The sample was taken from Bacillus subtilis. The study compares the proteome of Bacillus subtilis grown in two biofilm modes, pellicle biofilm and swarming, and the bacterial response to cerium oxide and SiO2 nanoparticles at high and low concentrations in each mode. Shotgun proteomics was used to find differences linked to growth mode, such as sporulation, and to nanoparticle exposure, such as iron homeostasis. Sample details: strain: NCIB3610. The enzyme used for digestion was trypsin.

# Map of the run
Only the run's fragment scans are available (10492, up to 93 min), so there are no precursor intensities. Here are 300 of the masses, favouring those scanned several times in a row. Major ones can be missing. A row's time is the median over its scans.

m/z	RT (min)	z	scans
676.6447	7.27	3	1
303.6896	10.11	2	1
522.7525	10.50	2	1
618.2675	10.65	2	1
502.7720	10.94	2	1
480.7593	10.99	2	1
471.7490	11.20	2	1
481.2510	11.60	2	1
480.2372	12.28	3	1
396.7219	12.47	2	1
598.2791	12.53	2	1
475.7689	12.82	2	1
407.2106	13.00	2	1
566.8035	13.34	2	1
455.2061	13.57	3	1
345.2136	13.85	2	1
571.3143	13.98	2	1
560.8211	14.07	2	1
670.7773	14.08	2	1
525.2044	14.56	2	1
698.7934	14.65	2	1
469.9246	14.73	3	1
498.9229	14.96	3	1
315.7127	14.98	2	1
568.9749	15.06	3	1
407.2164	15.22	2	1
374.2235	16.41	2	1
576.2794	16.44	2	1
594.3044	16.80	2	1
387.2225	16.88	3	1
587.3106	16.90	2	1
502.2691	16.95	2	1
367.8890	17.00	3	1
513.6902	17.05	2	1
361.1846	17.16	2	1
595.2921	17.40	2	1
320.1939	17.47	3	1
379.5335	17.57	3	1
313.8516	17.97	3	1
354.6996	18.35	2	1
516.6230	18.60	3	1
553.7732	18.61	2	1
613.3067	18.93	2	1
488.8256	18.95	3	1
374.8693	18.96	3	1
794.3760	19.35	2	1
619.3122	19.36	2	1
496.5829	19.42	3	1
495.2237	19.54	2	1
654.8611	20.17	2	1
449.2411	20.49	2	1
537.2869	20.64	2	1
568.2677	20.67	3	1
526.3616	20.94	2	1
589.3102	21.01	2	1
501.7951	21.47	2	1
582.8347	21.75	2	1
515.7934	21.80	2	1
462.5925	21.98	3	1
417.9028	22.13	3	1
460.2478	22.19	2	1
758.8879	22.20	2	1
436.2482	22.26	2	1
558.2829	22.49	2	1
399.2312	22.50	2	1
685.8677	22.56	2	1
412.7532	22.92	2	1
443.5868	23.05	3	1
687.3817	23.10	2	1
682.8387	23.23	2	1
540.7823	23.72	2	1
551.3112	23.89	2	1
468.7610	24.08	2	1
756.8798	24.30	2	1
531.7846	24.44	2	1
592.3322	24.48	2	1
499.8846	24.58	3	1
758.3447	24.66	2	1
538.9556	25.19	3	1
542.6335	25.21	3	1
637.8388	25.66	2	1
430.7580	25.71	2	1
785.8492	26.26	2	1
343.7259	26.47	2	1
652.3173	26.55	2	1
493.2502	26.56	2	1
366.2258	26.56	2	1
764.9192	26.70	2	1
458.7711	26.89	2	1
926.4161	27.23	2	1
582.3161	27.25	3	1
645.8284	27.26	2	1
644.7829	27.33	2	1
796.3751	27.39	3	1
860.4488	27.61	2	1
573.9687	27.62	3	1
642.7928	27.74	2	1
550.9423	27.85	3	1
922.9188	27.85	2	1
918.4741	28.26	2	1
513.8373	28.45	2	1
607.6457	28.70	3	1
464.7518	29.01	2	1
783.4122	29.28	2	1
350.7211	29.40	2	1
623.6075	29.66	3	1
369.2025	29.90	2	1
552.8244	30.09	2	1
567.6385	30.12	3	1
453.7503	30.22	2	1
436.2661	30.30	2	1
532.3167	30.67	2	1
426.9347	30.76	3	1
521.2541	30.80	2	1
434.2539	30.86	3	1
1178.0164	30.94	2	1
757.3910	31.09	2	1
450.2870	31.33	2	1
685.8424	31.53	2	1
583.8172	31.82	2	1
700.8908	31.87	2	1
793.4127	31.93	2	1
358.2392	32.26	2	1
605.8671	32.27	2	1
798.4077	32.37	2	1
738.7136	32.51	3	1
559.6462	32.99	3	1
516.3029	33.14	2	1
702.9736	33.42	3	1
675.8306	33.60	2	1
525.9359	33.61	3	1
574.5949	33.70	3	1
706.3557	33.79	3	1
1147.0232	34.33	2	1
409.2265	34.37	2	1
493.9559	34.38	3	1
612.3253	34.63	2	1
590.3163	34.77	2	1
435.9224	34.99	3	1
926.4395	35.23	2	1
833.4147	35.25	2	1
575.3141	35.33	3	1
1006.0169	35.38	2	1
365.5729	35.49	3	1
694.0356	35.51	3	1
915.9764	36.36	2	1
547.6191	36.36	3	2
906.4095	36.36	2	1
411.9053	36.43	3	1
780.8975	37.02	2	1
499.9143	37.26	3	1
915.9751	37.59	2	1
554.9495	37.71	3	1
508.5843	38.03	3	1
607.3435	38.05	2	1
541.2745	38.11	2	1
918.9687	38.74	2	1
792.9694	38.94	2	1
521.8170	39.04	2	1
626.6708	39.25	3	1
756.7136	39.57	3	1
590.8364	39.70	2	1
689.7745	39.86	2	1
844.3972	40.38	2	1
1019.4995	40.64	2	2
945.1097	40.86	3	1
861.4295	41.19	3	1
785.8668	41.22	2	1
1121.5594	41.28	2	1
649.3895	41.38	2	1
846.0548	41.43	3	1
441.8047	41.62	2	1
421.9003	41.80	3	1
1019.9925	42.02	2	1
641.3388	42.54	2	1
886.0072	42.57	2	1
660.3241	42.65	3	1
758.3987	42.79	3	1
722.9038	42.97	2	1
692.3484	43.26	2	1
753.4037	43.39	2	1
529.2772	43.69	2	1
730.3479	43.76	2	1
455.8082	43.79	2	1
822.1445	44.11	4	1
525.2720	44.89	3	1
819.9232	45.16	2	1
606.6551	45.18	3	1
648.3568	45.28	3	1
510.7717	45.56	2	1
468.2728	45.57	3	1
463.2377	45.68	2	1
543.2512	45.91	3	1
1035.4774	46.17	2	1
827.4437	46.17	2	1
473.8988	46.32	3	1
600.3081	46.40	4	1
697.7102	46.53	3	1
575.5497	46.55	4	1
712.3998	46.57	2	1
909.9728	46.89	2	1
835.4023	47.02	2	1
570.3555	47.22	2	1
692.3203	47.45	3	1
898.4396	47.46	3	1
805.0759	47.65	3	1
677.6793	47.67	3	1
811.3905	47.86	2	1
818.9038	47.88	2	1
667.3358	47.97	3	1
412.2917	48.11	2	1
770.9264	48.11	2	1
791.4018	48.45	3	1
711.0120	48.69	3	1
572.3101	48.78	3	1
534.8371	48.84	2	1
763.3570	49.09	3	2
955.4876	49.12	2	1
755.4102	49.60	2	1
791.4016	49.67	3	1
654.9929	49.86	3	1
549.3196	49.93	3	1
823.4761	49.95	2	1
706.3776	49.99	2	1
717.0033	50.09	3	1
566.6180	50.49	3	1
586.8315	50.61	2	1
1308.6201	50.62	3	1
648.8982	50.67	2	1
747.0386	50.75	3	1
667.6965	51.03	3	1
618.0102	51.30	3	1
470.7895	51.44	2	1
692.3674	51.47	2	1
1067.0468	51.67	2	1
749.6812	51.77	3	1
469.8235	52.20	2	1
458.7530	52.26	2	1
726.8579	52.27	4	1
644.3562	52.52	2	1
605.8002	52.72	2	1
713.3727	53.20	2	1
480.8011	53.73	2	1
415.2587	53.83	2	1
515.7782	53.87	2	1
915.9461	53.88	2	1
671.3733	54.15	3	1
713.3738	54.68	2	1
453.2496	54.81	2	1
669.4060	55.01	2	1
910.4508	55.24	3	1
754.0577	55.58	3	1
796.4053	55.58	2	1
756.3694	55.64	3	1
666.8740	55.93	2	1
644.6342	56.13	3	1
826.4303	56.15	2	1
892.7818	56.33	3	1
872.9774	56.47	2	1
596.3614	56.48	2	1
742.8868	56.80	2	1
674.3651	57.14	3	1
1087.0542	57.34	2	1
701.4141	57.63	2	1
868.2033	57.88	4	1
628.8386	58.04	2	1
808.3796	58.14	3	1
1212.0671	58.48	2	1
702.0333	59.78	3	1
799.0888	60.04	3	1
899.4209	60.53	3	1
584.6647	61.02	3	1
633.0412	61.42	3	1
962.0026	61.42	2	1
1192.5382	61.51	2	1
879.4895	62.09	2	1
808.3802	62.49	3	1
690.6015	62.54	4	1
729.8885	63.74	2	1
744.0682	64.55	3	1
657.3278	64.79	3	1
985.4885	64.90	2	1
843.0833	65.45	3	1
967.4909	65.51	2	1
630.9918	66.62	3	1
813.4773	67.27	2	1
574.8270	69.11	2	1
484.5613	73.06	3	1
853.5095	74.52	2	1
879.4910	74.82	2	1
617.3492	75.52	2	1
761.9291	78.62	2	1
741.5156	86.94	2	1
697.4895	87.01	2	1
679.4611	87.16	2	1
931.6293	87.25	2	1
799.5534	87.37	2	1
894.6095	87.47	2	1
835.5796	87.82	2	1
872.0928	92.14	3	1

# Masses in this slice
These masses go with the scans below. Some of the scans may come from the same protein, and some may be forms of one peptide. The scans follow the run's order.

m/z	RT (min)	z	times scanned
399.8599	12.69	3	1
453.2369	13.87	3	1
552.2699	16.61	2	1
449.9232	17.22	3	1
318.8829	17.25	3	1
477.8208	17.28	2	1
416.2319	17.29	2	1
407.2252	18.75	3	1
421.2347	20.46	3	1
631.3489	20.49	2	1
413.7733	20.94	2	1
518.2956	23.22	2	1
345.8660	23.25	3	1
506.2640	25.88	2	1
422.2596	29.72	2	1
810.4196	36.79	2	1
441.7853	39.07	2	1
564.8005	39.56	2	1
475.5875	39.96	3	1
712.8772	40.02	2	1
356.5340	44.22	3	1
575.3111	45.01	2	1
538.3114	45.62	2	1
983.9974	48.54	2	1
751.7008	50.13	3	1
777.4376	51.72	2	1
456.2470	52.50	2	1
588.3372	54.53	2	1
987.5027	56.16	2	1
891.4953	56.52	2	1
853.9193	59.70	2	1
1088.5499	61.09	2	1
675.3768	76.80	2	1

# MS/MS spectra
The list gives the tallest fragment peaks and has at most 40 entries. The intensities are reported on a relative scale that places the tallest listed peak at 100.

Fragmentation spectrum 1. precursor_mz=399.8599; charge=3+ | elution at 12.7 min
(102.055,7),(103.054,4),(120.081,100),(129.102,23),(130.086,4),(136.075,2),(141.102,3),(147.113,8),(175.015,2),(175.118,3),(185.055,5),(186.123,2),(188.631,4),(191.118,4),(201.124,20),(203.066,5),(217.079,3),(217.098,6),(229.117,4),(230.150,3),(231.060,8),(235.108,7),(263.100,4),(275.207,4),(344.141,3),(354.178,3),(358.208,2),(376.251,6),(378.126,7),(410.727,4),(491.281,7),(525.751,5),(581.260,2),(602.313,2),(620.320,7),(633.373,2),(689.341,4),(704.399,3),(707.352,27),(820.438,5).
Labelled peaks:
147.113 y1 +K
275.207 y2 +K
376.251 y3 +T
188.631 y3^2
491.281 y4 +D
620.320 y5 +E
707.352 y6 +S
354.178 y6^2
820.438 y7 +L
410.727 y7^2
525.751 y9^2 +DD
263.100 b2 +FD
378.126 b3 +D
129.102 y1-H2O
130.086 y1-NH3
602.313 y5-H2O
689.341 y6-H2O
235.108 a2
201.124 int(LS)
203.066 int(DD-CO)
217.079 int(SE)
229.117 int(DL)
230.150 int(TK)
231.060 int(DD)
344.141 int(DDL)
102.055 immonium E
120.081 immonium F
Plausible peptides: {"FDDLSEDTKK": "high, 99%"}

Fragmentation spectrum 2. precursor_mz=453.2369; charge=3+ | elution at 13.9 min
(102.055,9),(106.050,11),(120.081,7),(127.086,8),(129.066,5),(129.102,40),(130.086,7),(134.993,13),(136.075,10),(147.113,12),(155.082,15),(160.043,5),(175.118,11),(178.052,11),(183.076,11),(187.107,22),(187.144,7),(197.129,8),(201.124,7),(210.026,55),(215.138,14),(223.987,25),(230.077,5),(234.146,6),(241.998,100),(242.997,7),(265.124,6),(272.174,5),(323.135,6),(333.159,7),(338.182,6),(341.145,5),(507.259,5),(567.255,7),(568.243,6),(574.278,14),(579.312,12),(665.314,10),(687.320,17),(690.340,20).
Labelled peaks:
147.113 y1 +K
234.146 y2 +S
574.278 y5 +PNE
579.312 y11^2
129.102 y1-H2O
130.086 y1-NH3
183.076 b2-H2O
102.055 a1
Plausible peptides: {"EAGGDLIKPNESK": "fairly high, 90%"}

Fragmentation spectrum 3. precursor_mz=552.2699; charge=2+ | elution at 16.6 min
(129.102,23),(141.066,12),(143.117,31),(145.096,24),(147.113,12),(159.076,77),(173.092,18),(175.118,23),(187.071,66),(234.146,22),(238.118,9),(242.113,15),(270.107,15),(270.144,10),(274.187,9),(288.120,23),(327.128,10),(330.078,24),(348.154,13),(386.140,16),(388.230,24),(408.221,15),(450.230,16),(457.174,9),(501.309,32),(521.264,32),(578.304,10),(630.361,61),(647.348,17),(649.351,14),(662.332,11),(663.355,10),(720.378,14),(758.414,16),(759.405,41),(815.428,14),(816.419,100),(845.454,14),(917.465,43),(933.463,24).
Labelled peaks:
175.118 y1 +R
274.187 y2 +V
388.230 y3 +N
501.309 y4 +L
630.361 y5 +E
759.405 y6 +E
816.419 y7 +G
917.465 y8 +T
187.071 b2 +DA
288.120 b3 +T
450.230 y8-H2O^2
270.107 b3-H2O
327.128 b4-H2O
159.076 a2
145.096 int(AT-CO)
173.092 int(AT)
Plausible peptides: {"DATGEELNVR": "high, 99%"}

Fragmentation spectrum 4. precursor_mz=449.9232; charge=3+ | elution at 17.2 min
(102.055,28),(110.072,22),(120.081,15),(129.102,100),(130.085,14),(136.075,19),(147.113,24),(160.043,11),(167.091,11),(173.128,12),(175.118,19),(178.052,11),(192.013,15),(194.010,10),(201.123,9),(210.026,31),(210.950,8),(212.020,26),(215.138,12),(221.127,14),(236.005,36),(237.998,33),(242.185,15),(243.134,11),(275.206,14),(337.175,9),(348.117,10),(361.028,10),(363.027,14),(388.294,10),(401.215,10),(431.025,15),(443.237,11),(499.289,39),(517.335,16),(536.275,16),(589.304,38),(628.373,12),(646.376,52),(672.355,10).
Labelled peaks:
147.113 y1 +K
275.206 y2 +K
388.294 y3 +L
517.335 y4 +E
646.376 y5 +E
242.185 b2 +KI
589.304 b5 +AM(ox)E
129.102 y1-H2O
130.085 y1-NH3
628.373 y5-H2O
443.237 b4-NH3
102.055 immonium E
Plausible peptides: {"KIAM(ox)EIEELKK": "high, 99%"}

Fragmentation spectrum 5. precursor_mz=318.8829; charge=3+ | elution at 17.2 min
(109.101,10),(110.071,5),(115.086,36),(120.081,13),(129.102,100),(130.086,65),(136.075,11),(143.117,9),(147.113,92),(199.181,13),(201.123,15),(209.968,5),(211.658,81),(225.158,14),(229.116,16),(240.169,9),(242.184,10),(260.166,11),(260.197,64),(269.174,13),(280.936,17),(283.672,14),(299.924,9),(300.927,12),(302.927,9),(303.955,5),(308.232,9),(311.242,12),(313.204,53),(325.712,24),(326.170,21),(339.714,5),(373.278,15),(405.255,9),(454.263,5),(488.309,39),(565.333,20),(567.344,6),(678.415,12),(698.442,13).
Labelled peaks:
147.113 y1 +K
260.197 y2 +I
373.278 y3 +I
488.309 y4 +D
698.442 y6 +PL
129.102 b2^2 +KK
130.086 y1-NH3
242.184 y2-H2O
405.255 y7-NH3^2
240.169 b2-NH3
565.333 b5-NH3
678.415 b6-NH3
339.714 b6-NH3^2
313.204 precursor-NH3^3
201.123 int(LD-CO)
229.116 int(LD)
326.170 int(PLD)
454.263 int(KPLD)
Plausible peptides: {"KKPLDIIK": "high, 99%"}

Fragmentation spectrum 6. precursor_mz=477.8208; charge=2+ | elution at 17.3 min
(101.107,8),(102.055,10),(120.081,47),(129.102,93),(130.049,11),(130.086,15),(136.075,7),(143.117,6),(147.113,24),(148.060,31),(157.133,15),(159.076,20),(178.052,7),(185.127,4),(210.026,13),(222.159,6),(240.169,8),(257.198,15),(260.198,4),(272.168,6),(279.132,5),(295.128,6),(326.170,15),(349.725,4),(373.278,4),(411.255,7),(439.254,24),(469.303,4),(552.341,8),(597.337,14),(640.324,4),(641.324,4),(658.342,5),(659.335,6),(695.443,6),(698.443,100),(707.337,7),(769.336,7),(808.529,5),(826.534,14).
Same neutral mass as scan 5, at another charge and at about the same time. The peaks in common include scan 5's y1, y2, y3 and y6.
Labelled peaks:
147.113 y1 +K
260.198 y2 +I
373.278 y3 +I
698.443 y6 +PLD
349.725 y6^2
826.534 y7 +K
257.198 b2 +KK
695.443 b6
808.529 b7 +I
129.102 y1-H2O
130.086 y1-NH3
240.169 b2-NH3
101.107 a1
469.303 precursor-NH3^2
326.170 int(PLD)
439.254 int(PLDI)
552.341 int(PLDII)
Plausible peptides: {"KKPLDIIK": "high, 99%"}

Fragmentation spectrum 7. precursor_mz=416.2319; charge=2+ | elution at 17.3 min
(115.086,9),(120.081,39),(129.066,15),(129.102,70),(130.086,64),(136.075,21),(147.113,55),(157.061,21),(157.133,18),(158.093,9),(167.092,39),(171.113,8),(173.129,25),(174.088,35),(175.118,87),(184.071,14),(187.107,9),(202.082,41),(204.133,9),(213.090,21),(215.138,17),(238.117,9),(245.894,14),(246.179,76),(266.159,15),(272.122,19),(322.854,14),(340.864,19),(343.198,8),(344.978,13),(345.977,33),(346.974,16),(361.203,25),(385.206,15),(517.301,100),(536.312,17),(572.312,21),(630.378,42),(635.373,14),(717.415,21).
Labelled peaks:
147.113 y1 +K
246.179 y2 +V
361.203 y3 +D
517.301 y5 +GV
630.378 y6 +L
717.415 y7 +S
202.082 b2 +NS
129.102 y1-H2O
130.086 y1-NH3
343.198 y3-H2O
184.071 b2-H2O
174.088 a2
171.113 int(LG)
272.122 int(GVD)
385.206 int(LGVD)
Plausible peptides: {"NSLGVDVK": "high, 99%"}

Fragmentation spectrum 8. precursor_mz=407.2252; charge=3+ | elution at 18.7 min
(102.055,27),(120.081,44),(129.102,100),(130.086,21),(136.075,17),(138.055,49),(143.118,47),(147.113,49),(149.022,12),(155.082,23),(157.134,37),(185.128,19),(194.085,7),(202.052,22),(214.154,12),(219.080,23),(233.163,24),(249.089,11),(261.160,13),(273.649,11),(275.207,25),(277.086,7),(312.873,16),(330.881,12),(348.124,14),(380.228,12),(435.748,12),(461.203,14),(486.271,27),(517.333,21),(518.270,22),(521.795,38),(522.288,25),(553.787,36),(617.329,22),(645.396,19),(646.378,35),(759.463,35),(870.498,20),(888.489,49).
Relative to scan 4, this peptide measures about 128.09 Da lighter. Shared peaks include that scan's y1, y2, y4 and y5. Moved by the same mass: scan 4's b5 to 461.203 (b4 here).
Labelled peaks:
147.113 y1 +K
275.207 y2 +K
517.333 y4 +EL
646.378 y5 +E
759.463 y6 +I
380.228 y6^2
888.489 y7 +E
518.270 y8^2 +M(ox)
553.787 y9^2 +A
185.128 b2 +IA
461.203 b4 +M(ox)E
129.102 y1-H2O
130.086 y1-NH3
870.498 y7-H2O
435.748 y7-H2O^2
486.271 y8-CH4SO^2
157.134 a2
348.124 int(AM(ox)E)
102.055 immonium E
Plausible peptides: {"IAM(ox)EIEELKK": "high, 99%"}

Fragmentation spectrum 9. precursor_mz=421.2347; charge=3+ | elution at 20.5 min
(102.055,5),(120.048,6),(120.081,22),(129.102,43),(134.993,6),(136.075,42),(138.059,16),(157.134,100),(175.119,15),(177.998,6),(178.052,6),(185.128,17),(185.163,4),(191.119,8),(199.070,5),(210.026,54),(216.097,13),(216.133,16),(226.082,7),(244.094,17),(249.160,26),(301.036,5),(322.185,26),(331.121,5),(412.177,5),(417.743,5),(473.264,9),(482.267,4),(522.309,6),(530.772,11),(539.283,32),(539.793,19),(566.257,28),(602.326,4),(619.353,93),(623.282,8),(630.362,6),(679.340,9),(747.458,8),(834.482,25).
Labelled peaks:
175.119 y1 +R
522.309 y4 +SFI
619.353 y5 +P
747.458 y6 +K
834.482 y7 +S
417.743 y7^2
482.267 y8^2 +E
539.283 y9^2 +N
185.128 b2 +AI
602.326 y5-NH3
473.264 y8-H2O^2
530.772 y9-NH3^2
157.134 a2
216.097 int(NE-CO)
216.133 int(SK)
226.082 int(NE-H2O)
244.094 int(NE)
102.055 immonium E
120.081 immonium F
Plausible peptides: {"AINESKPSFIR": "high, 99%"}

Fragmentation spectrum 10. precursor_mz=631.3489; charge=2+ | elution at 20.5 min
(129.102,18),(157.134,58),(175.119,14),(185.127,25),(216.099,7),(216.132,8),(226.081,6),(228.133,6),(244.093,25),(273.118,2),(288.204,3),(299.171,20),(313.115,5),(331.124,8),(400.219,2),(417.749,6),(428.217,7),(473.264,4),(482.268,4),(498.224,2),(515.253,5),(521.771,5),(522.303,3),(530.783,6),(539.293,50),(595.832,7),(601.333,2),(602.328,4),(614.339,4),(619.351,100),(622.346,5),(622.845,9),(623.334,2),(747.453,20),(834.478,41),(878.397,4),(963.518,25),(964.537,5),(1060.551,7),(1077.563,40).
The same neutral mass as scan 9, in a different charge state and at about the same time. The peaks in common include that scan's y1, y4, y5, y6, y7, y7^2, y8^2 and y9^2.
Labelled peaks:
175.119 y1 +R
288.204 y2 +I
522.303 y4 +SF
619.351 y5 +P
747.453 y6 +K
834.478 y7 +S
417.749 y7^2
963.518 y8 +E
482.268 y8^2
1077.563 y9 +N
539.293 y9^2
595.832 y10^2 +I
185.127 b2 +AI
299.171 b3 +N
428.217 b4 +E
515.253 b5 +S
602.328 y5-NH3
473.264 y8-H2O^2
1060.551 y9-NH3
530.783 y9-NH3^2
498.224 b5-NH3
157.134 a2
400.219 a4
622.346 precursor-H2O^2
622.845 precursor-NH3^2
216.099 int(NE-CO)
226.081 int(NE-H2O)
228.133 int(IN)
244.093 int(NE)
313.115 int(NES-H2O)
331.124 int(NES)
Plausible peptides: {"AINESKPSFIR": "high, 99%"}

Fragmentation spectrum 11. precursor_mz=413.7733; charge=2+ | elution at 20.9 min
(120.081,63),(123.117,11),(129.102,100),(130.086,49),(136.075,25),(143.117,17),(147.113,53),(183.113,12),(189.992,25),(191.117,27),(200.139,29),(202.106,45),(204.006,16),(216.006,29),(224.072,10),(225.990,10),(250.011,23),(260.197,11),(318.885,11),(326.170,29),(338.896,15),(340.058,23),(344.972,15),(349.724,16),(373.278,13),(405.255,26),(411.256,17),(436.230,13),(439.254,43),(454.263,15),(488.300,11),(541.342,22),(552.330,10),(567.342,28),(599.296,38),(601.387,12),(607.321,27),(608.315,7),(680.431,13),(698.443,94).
Relative to scan 5, the neutral mass is about 128.09 Da lighter. The peaks in common include that scan's y1, y2, y3, y4 and y6.
Labelled peaks:
147.113 y1 +K
260.197 y2 +I
373.278 y3 +I
488.300 y4 +D
601.387 y5 +L
698.443 y6 +P
349.724 y6^2
454.263 b4
567.342 b5 +I
680.431 b6 +I
129.102 y1-H2O
130.086 y1-NH3
405.255 precursor-NH3^2
326.170 int(PLD)
439.254 int(PLDI)
Plausible peptides: {"KPLDIIK": "high, 99%"}

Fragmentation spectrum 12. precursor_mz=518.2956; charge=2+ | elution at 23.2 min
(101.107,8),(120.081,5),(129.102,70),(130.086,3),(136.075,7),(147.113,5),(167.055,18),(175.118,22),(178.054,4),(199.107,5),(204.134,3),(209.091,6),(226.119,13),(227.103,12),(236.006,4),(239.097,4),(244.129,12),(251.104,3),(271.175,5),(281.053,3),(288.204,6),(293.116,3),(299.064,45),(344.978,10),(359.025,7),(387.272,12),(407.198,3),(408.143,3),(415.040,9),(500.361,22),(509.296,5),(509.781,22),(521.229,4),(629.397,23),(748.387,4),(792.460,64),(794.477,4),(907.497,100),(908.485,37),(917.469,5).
Labelled peaks:
175.118 y1 +R
288.204 y2 +L
387.272 y3 +V
500.361 y4 +I
629.397 y5 +E
792.460 y6 +Y
907.497 y7 +D
244.129 b2 +KD
407.198 b3 +Y
748.387 b6 +EIV
271.175 y2-NH3
226.119 b2-H2O
227.103 b2-NH3
101.107 a1
509.296 precursor-H2O^2
509.781 precursor-NH3^2
293.116 int(YE)
408.143 int(DYE)
136.075 immonium Y
Plausible peptides: {"KDYEIVLR": "high, 99%"}

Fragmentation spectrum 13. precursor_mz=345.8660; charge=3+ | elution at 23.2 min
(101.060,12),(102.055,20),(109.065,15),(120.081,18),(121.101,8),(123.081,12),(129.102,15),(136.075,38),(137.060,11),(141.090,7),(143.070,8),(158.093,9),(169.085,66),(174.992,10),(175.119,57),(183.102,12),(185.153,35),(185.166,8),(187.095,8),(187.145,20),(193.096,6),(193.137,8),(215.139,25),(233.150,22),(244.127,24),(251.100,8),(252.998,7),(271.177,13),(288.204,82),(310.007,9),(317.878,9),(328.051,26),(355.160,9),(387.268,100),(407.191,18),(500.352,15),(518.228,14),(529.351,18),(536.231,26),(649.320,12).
The same neutral mass as scan 12, at another charge and at about the same time. Shared peaks include that scan's b2, b3, y1, y2, y3 and y4.
Labelled peaks:
175.119 y1 +R
288.204 y2 +L
387.268 y3 +V
500.352 y4 +I
244.127 b2 +KD
407.191 b3 +Y
536.231 b4 +E
649.320 b5 +I
158.093 y1-NH3
271.177 y2-NH3
518.228 b4-H2O
102.055 immonium E
136.075 immonium Y
Plausible peptides: {"KDYEIVLR": "high, 99%"}

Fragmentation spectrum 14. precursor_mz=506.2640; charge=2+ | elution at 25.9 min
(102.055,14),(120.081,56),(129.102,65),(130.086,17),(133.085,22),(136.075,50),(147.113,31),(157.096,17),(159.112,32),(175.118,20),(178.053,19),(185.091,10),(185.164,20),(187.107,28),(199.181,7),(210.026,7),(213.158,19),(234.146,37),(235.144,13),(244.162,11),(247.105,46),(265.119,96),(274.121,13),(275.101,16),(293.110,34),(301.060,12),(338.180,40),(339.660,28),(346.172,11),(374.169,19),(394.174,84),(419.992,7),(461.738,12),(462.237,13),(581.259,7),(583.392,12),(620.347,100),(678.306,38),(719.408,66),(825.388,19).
Labelled peaks:
147.113 y1 +K
234.146 y2 +S
394.174 y3 +C(cam)
620.347 y5 +IL
719.408 y6 +V
293.110 b2 +EY
129.102 y1-H2O
130.086 y1-NH3
275.101 b2-H2O
374.169 b3-H2O
102.055 a1
265.119 a2
185.164 int(VI-CO)
213.158 int(VI)
274.121 int(LC(cam))
136.075 immonium Y
Plausible peptides: {"EYVILC(cam)SK": "fairly high, 90%"}

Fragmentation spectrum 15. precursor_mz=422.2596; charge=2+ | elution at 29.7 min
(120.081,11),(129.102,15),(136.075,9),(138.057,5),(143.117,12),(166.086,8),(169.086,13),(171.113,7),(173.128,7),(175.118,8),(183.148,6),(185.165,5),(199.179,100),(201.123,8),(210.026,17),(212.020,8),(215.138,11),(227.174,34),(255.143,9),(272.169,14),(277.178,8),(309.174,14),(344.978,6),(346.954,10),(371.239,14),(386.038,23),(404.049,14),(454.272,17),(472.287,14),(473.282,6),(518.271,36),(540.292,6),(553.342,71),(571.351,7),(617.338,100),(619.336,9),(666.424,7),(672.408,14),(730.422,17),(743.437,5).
Labelled peaks:
175.118 y1 +R
272.169 y2 +P
371.239 y3 +V
518.271 y4 +M(ox)
617.338 y5 +V
309.174 y5^2
730.422 y6 +I
227.174 b2 +LI
473.282 b4 +VM(ox)
255.143 y2-NH3
454.272 y4-CH4SO
553.342 y5-CH4SO
666.424 y6-CH4SO
199.179 a2
Plausible peptides: {"LIVM(ox)VPR": "high, 99%"}

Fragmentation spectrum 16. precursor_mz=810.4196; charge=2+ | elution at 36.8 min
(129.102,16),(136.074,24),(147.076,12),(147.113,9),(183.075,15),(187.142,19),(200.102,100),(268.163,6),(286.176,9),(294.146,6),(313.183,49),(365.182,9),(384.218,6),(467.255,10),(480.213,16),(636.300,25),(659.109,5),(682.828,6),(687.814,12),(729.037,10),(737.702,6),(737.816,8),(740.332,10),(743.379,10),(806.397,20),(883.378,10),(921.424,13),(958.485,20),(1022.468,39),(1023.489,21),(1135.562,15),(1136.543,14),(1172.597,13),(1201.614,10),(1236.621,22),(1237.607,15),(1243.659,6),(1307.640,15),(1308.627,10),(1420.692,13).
Labelled peaks:
147.113 y1 +K
294.146 y2 +M(ox)
365.182 y3 +A
480.213 y4 +D
636.300 y6 +GV
806.397 y8 +GI
921.424 y9 +D
1022.468 y10 +T
1135.562 y11 +I
1236.621 y12 +T
1307.640 y13 +A
200.102 b2 +AQ
313.183 b3 +L
384.218 b4 +A
129.102 y1-H2O
183.075 b2-NH3
467.255 b5-H2O
1237.607 b13-H2O
268.163 int(LAT-H2O)
286.176 int(LAT)
Plausible peptides: {"AQLATITDGIGVDAM(ox)K": "high, 99%"}

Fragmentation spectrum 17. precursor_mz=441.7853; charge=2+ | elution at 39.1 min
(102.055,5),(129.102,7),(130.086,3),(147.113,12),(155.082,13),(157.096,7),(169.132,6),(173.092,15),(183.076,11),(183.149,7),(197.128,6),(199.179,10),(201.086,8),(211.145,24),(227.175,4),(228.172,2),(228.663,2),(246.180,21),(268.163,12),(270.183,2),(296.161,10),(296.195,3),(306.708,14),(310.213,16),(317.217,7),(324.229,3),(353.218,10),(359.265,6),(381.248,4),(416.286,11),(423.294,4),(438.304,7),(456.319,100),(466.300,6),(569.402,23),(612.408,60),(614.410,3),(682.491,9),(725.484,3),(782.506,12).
Labelled peaks:
147.113 y1 +K
246.180 y2 +V
359.265 y3 +L
456.319 y4 +P
228.663 y4^2
569.402 y5 +I
682.491 y6 +I
201.086 b2 +EA
129.102 y1-H2O
130.086 y1-NH3
228.172 y2-H2O
438.304 y4-H2O
183.076 b2-H2O
296.161 b3-H2O
102.055 a1
173.092 a2
183.149 int(IP-CO)
199.179 int(II-CO)
211.145 int(IP)
227.175 int(II)
310.213 int(PLV)
324.229 int(IIP)
423.294 int(IPLV)
Plausible peptides: {"EAIIPLVK": "high, 99%"}

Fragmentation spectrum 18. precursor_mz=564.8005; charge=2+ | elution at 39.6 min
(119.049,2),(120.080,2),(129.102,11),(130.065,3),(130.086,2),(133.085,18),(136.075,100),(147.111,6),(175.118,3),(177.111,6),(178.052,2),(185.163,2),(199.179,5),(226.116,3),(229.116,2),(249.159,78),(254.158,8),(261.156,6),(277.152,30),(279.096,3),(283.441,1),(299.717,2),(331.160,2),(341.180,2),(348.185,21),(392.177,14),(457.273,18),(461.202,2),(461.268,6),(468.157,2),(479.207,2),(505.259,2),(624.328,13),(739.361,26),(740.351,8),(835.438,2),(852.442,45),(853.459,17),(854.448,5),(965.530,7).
Labelled peaks:
147.111 y1 +K
261.156 y2 +N
348.185 y3 +S
461.268 y4 +L
624.328 y5 +Y
739.361 y6 +D
852.442 y7 +I
965.530 y8 +L
277.152 b2 +YL
505.259 b4 +ID
129.102 y1-H2O
130.086 y1-NH3
331.160 y3-NH3
249.159 a2
229.116 int(ID)
279.096 int(DY)
392.177 int(IDY)
479.207 int(DYLS)
136.075 immonium Y
Plausible peptides: {"YLIDYLSNK": "high, 99%"}

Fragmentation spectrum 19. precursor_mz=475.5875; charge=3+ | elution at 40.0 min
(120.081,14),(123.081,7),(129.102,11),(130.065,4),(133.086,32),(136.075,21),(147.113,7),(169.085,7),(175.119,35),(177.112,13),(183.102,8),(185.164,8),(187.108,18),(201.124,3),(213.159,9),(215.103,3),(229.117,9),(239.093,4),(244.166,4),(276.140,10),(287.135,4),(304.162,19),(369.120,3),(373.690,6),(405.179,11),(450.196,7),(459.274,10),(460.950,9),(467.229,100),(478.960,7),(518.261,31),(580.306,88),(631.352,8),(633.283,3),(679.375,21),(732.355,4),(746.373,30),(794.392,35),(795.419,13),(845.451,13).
Labelled peaks:
175.119 y1 +R
304.162 y2 +E
467.229 y3 +Y
580.306 y4 +L
679.375 y5 +V
794.392 y6 +D
276.140 b2 +M(ox)K
405.179 b3 +E
518.261 b4 +L
631.352 b5 +I
746.373 b6 +D
373.690 b6^2
845.451 b7 +V
287.135 y2-NH3
450.196 y3-NH3
185.164 int(VL-CO)
187.108 int(DV-CO)
201.124 int(ID-CO)
213.159 int(VL)
215.103 int(DV)
229.117 int(ID)
136.075 immonium Y
Plausible peptides: {"M(ox)KELIDVLYER": "high, 99%"}

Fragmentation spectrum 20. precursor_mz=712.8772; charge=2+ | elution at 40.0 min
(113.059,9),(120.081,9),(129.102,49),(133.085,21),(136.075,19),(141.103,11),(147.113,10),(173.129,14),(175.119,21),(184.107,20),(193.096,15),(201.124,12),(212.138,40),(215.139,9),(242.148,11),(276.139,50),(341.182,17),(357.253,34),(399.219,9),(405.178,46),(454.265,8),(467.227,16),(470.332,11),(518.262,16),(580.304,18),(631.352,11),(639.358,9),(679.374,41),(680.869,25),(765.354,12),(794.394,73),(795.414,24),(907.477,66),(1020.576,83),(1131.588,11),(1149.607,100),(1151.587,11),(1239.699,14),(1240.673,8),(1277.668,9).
The same neutral mass as scan 19, at another charge and at about the same time. The peaks in common include scan 19's b3, b4, b5, y1, y3, y4, y5 and y6.
Labelled peaks:
175.119 y1 +R
467.227 y3 +YE
580.304 y4 +L
679.374 y5 +V
794.394 y6 +D
907.477 y7 +I
1020.576 y8 +L
1149.607 y9 +E
639.358 y10^2 +K
276.139 b2 +M(ox)K
405.178 b3 +E
518.262 b4 +L
631.352 b5 +I
1131.588 y9-H2O
212.138 b2-CH4SO
341.182 b3-CH4SO
454.265 b4-CH4SO
680.869 precursor-CH4SO^2
136.075 immonium Y
Plausible peptides: {"M(ox)KELIDVLYER": "high, 99%"}

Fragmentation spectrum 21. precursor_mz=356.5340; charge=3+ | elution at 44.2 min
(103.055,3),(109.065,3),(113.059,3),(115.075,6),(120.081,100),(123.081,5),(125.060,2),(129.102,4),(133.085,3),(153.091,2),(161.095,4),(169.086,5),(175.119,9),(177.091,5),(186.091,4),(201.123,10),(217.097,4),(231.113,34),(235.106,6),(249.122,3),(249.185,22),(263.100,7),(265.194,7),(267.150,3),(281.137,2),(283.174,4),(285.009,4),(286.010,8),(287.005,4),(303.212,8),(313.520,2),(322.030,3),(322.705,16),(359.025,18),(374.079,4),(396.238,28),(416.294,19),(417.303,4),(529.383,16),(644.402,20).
Labelled peaks:
175.119 y1 +R
303.212 y2 +K
416.294 y3 +L
529.383 y4 +L
265.194 y4^2
644.402 y5 +D
322.705 y5^2
396.238 y6^2 +F
313.520 y7^3 +F
249.122 a2
235.106 int(FD-CO)
263.100 int(FD)
120.081 immonium F
Plausible peptides: {"EFFDLLKR": "high, 99%"}

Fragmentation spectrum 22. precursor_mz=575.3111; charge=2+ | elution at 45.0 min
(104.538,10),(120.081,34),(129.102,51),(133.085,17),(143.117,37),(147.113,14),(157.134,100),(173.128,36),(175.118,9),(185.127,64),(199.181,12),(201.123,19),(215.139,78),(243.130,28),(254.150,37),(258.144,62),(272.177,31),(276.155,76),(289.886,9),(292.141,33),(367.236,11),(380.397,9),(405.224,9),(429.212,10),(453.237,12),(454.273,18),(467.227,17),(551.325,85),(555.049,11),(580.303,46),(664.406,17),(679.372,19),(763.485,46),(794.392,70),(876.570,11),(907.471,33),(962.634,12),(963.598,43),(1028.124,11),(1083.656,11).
Against scan 20, the neutral mass is about 275.13 Da lighter. Recurring here: that scan's y1, y3, y4, y5, y6 and y7. Moved by the same mass: scan 20's b4 to 243.130 (b2 here).
Labelled peaks:
175.118 y1 +R
467.227 y3 +YE
580.303 y4 +L
679.372 y5 +V
794.392 y6 +D
907.471 y7 +I
243.130 b2 +EL
453.237 b4-H2O
215.139 a2
Plausible peptides: {"ELIDVLYER": "high, 99%"}

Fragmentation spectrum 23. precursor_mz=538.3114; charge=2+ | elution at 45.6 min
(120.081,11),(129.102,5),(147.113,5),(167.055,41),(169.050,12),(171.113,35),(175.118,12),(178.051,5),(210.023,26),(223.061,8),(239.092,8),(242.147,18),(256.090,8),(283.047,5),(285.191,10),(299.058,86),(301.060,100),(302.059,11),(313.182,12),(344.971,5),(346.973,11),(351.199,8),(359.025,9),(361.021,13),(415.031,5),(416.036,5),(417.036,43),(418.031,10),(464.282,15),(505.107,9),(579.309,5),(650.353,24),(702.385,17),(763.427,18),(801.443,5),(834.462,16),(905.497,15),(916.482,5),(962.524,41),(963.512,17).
Labelled peaks:
147.113 y1 +K
351.199 y3 +GF
464.282 y4 +L
579.309 y5 +D
650.353 y6 +A
763.427 y7 +L
834.462 y8 +A
905.497 y9 +A
962.524 y10 +G
171.113 b2 +IG
242.147 b3 +A
313.182 b4 +A
129.102 y1-H2O
285.191 a4
120.081 immonium F
Plausible peptides: {"IGAALADLGFK": "high, 99%"}

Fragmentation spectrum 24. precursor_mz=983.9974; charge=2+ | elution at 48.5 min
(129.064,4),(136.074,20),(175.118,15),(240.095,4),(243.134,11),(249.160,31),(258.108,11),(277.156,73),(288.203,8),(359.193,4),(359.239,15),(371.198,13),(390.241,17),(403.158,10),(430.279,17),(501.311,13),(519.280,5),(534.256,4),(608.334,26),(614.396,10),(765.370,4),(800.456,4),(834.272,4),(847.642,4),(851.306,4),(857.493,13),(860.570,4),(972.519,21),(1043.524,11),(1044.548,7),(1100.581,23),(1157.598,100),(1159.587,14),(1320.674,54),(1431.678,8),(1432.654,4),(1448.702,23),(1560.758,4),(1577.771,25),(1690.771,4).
Labelled peaks: no assignments
Plausible peptides: no confident match

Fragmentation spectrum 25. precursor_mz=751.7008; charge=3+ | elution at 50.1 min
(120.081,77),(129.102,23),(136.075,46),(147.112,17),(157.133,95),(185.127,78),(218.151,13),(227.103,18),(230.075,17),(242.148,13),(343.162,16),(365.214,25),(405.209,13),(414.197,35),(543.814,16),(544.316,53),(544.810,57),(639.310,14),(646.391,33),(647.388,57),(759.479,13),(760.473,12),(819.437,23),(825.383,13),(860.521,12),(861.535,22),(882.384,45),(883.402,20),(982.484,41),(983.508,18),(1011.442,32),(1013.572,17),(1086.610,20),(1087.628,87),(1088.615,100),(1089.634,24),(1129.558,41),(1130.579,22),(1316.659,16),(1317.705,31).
Labelled peaks:
147.112 y1 +K
405.209 y4 +NSG
639.310 y6 +AY
825.383 y8 +GE
882.384 y9 +G
1011.442 y10 +E
819.437 b9
982.484 b10 +Y
1129.558 b11 +F
129.102 y1-H2O
120.081 b3-H2O^2
414.197 b5-NH3
136.075 immonium Y
Plausible peptides: {"KGASSAFLGYFIEGGEAYNSGK": "fairly high, 90%"}
Looks chimeric with: ALGGDPETLPAIFAK (2+), giving b2 185.127, y2 218.151, b3 242.148, y6 646.391, y7 759.479, y8 860.521, y10 1086.610

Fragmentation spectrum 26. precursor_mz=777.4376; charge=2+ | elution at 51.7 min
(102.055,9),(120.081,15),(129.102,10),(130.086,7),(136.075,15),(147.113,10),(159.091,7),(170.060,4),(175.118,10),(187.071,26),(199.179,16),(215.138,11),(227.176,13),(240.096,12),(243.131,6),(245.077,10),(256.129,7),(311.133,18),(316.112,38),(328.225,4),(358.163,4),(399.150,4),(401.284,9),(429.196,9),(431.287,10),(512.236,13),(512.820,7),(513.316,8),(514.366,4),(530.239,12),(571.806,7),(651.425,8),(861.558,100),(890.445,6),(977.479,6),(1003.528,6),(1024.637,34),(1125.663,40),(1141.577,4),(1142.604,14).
Labelled peaks:
175.118 y1 +R
401.284 y3 +II
514.366 y4 +I
651.425 y5 +H
861.558 y7 +PL
431.287 y7^2
1024.637 y8 +Y
512.820 y8^2
1125.663 y9 +T
187.071 b2 +AD
316.112 b3 +E
429.196 b4 +L
530.239 b5 +T
512.236 b5-H2O
199.179 int(II-CO)
215.138 int(LT)
227.176 int(II)
243.131 int(EL)
245.077 int(DE)
102.055 immonium E
136.075 immonium Y
Plausible peptides: {"ADELTYPLHIIIR": "high, 99%"}

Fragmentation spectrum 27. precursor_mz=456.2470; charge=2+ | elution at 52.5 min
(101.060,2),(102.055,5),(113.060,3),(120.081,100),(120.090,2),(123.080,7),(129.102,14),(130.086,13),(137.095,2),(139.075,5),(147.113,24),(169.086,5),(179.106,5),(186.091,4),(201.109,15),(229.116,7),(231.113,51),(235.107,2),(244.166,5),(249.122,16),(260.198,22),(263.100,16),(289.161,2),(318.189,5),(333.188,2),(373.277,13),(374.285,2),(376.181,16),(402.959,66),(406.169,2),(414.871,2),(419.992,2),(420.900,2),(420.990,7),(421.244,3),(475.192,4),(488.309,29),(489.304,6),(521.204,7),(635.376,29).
Relative to scan 21, this peptide measures about 156.10 Da lighter. Moved by the same mass, divided by the ion's charge: that scan's y2 to 147.113 (y1 here), y3 to 260.198 (y2 here), y4 to 373.277 (y3 here), y5 to 488.309 (y4 here), y6^2 to 318.189 (y5^2 here).
Labelled peaks:
147.113 y1 +K
260.198 y2 +L
373.277 y3 +L
488.309 y4 +D
635.376 y5 +F
318.189 y5^2
129.102 y1-H2O
130.086 y1-NH3
406.169 b3-H2O
521.204 b4-H2O
102.055 a1
249.122 a2
229.116 int(DL)
235.107 int(FD-CO)
263.100 int(FD)
120.081 immonium F
Plausible peptides: {"EFFDLLK": "high, 98%"}

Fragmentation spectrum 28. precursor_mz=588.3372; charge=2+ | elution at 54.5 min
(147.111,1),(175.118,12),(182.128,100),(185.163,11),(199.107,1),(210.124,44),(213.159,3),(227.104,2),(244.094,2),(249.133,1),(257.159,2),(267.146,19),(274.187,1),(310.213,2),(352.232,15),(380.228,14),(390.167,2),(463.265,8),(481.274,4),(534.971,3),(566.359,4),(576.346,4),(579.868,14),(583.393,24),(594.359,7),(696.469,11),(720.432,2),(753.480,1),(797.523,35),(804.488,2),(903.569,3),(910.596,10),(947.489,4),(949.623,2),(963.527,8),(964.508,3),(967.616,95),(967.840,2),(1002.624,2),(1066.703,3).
Labelled peaks:
147.111 y1 +K
720.432 y6
963.527 y8 +DQ
213.159 b2 +VL
185.163 a2
Plausible peptides: {"VLDQLFAELK": "fairly high, 90%"}

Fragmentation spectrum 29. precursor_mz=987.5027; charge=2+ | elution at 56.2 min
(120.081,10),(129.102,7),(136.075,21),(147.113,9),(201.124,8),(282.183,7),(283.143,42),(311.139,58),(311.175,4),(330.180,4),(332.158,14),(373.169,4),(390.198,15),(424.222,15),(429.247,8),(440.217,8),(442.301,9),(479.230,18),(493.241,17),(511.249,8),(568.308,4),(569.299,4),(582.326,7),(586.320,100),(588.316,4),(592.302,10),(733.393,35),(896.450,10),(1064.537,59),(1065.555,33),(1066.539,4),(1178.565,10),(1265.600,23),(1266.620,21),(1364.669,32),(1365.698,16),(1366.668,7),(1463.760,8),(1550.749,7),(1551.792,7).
Labelled peaks:
147.113 y1 +K
390.198 y3 +NE
586.320 y5 +PV
733.393 y6 +F
896.450 y7 +Y
1064.537 y9 +PA
1178.565 y10 +N
1265.600 y11 +S
1364.669 y12 +V
1463.760 y13 +V
311.139 b2 +YF
424.222 b3 +L
511.249 b4 +S
129.102 y1-H2O
373.169 y3-NH3
568.308 y5-H2O
569.299 y5-NH3
493.241 b4-H2O
592.302 b5-H2O
283.143 a2
201.124 int(LS)
332.158 int(PAY)
479.230 int(PAYF)
120.081 immonium F
136.075 immonium Y
Plausible peptides: {"YFLSVVSNPAYFPVNEK": "high, 99%"}

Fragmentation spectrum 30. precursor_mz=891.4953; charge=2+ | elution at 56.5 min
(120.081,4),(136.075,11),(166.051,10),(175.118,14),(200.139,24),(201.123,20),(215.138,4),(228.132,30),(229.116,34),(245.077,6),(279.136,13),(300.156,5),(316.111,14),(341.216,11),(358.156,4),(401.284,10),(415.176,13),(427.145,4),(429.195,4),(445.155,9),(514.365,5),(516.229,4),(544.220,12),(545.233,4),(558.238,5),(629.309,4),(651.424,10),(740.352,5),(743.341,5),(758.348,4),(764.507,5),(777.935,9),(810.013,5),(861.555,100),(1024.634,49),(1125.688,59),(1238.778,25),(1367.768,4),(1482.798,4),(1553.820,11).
Against scan 26, this peptide measures about 228.12 Da heavier. Shared peaks include scan 26's y1, y3, y4, y5, y7, y8 and y9. Moved by the same mass: scan 26's b2 to 415.176 (b4 here), b3 to 544.220 (b5 here), b5 to 758.348 (b7 here).
Labelled peaks:
175.118 y1 +R
401.284 y3 +II
514.365 y4 +I
651.424 y5 +H
764.507 y6 +L
861.555 y7 +P
1024.634 y8 +Y
1125.688 y9 +T
1238.778 y10 +L
1367.768 y11 +E
1482.798 y12 +D
229.116 b2 +VE
300.156 b3 +A
415.176 b4 +D
544.220 b5 +E
758.348 b7 +LT
740.352 b7-H2O
201.123 a2
516.229 a5
215.138 int(LT)
245.077 int(DE)
316.111 int(EAD)
358.156 int(DEL)
429.195 int(ADEL)
445.155 int(EADE)
136.075 immonium Y
Plausible peptides: {"VEADELTYPLHIIIR": "high, 99%"}

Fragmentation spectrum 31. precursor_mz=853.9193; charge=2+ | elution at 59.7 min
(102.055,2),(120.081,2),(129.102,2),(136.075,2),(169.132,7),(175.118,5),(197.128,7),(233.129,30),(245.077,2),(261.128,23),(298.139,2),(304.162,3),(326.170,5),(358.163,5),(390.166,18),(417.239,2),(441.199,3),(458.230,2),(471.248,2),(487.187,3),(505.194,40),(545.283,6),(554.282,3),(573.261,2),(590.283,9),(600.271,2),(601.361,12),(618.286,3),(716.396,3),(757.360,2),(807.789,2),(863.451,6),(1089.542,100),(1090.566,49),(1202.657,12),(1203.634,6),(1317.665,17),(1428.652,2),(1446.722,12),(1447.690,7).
Labelled peaks:
175.118 y1 +R
304.162 y2 +E
417.239 y3 +L
601.361 y5 +AL
716.396 y6 +D
863.451 y7 +F
1089.542 y9 +PE
545.283 y9^2
1202.657 y10 +L
1317.665 y11 +D
1446.722 y12 +E
261.128 b2 +M(ox)L
390.166 b3 +E
505.194 b4 +D
618.286 b5 +L
197.128 b2-CH4SO
326.170 b3-CH4SO
441.199 b4-CH4SO
487.187 b4-H2O
554.282 b5-CH4SO
600.271 b5-H2O
233.129 a2
590.283 a5
245.077 int(ED)
358.163 int(LED)
102.055 immonium E
120.081 immonium F
Plausible peptides: {"M(ox)LEDLPEFDALLER": "high, 99%"}

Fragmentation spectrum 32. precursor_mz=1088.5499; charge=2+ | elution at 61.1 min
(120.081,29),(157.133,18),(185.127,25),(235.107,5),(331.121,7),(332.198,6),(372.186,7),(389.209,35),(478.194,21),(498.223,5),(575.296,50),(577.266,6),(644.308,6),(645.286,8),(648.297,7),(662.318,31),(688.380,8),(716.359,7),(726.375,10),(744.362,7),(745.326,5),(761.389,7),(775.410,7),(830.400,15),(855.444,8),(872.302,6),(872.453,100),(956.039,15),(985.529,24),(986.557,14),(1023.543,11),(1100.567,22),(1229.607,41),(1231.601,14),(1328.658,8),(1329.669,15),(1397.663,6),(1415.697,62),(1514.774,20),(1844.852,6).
Labelled peaks:
389.209 y3 +NQK
575.296 y4 +W
688.380 y5 +L
775.410 y6 +S
872.453 y7 +P
985.529 y8 +L
1100.567 y9 +D
1229.607 y10 +E
1328.658 y11 +V
1415.697 y12 +S
1514.774 y13 +V
185.127 b2 +AI
332.198 b3 +F
662.318 b6 +SNE
761.389 b7 +V
372.186 y3-NH3
855.444 y7-NH3
644.308 b6-H2O
645.286 b6-NH3
744.362 b7-NH3
830.400 b8-H2O
157.133 a2
235.107 int(FS)
331.121 int(SNE)
478.194 int(FSNE)
120.081 immonium F
Plausible peptides: {"AIFSNEVSVEDLPSLWNQK": "high, 99%"}

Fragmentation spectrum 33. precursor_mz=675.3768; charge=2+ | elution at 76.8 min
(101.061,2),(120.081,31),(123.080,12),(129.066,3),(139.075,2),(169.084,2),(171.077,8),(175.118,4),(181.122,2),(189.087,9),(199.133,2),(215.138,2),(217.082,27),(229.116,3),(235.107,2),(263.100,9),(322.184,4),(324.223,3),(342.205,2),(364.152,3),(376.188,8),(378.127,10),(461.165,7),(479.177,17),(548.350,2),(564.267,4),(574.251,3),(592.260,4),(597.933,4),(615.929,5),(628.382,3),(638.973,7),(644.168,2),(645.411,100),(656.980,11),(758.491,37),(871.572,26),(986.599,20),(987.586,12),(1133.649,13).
Labelled peaks:
175.118 y1 +R
322.184 y2 +F
548.350 y4 +LI
645.411 y5 +P
758.491 y6 +L
871.572 y7 +L
986.599 y8 +D
217.082 b2 +TD
364.152 b3 +F
479.177 b4 +D
592.260 b5 +L
628.382 y5-NH3
461.165 b4-H2O
574.251 b5-H2O
189.087 a2
564.267 a5
229.116 int(DL)
235.107 int(DF-CO)
263.100 int(DF)
376.188 int(FDL)
378.127 int(DFD)
120.081 immonium F
Plausible peptides: {"TDFDLLPLIFR": "high, 99%"}

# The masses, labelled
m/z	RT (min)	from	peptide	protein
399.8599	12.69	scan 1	FDDLSEDTKK	ypwA
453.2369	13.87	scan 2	EAGGDLIKPNESK	dppE
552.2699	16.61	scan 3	DATGEELNVR	ypwA
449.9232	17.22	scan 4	KIAM(ox)EIEELKK	divIVA
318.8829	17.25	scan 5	KKPLDIIK	ypwA
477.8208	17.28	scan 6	KKPLDIIK	ypwA
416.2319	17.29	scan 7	NSLGVDVK	dppE
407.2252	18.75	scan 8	IAM(ox)EIEELKK	divIVA
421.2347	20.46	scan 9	AINESKPSFIR	ypwA
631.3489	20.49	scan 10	AINESKPSFIR	ypwA
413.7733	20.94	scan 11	KPLDIIK	ypwA
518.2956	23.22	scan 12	KDYEIVLR	divIVA
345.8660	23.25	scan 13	KDYEIVLR	divIVA
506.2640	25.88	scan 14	EYVILC(cam)SK	ypwA
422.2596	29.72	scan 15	LIVM(ox)VPR	ytcI
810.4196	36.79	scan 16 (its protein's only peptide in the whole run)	AQLATITDGIGVDAM(ox)K	pdxK (rests on one peptide)
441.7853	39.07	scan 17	EAIIPLVK	ypwA
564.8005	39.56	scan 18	YLIDYLSNK	ypwA
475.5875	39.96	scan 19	M(ox)KELIDVLYER	ypwA
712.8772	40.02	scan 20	M(ox)KELIDVLYER	ypwA
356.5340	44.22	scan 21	EFFDLLKR	ypwA
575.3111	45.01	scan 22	ELIDVLYER	ypwA
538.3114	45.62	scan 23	IGAALADLGFK	ytcI
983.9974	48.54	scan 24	unknown	-
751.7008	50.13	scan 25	KGASSAFLGYFIEGGEAYNSGK	dppE
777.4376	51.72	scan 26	ADELTYPLHIIIR	ypwA
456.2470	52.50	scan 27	EFFDLLK	ypwA
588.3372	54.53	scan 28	VLDQLFAELK	ypwA
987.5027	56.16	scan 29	YFLSVVSNPAYFPVNEK	dppE
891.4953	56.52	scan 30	VEADELTYPLHIIIR	ypwA
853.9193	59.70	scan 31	M(ox)LEDLPEFDALLER	ypwA
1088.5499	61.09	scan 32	AIFSNEVSVEDLPSLWNQK	ypwA
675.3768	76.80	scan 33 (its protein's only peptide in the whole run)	TDFDLLPLIFR	nos (rests on one peptide)

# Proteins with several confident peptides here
- Scans 1, 3, 5, 6, 9, 10, 11, 14, 17, 18, 19, 20, 21, 22, 26, 27, 28, 30, 31 and 32: 17 peptides of Carboxypeptidase 1 (ypwA, P50848). These scans cover residues 9-16, 63-83, 105-112, 169-186, 338-363, 369-387, 434-447 and 468-494 of its 501 residues.
- Scans 2, 7, 25 and 29: 4 peptides of Dipeptide-binding protein DppE (dppE, P26906). These scans cover residues 137-158, 184-200, 358-370 and 413-420 of its 543 residues.
- Scans 4, 8, 12 and 13: 3 peptides of Septum site-determining protein DivIVA (divIVA, P71021). These scans cover residues 34-41 and 113-123 of its 164 residues.
- Scans 15 and 23: 2 peptides of Uncharacterized acyl--CoA ligase YtcI (ytcI, C0SPB0). These scans cover residues 55-65 and 70-76 of its 529 residues.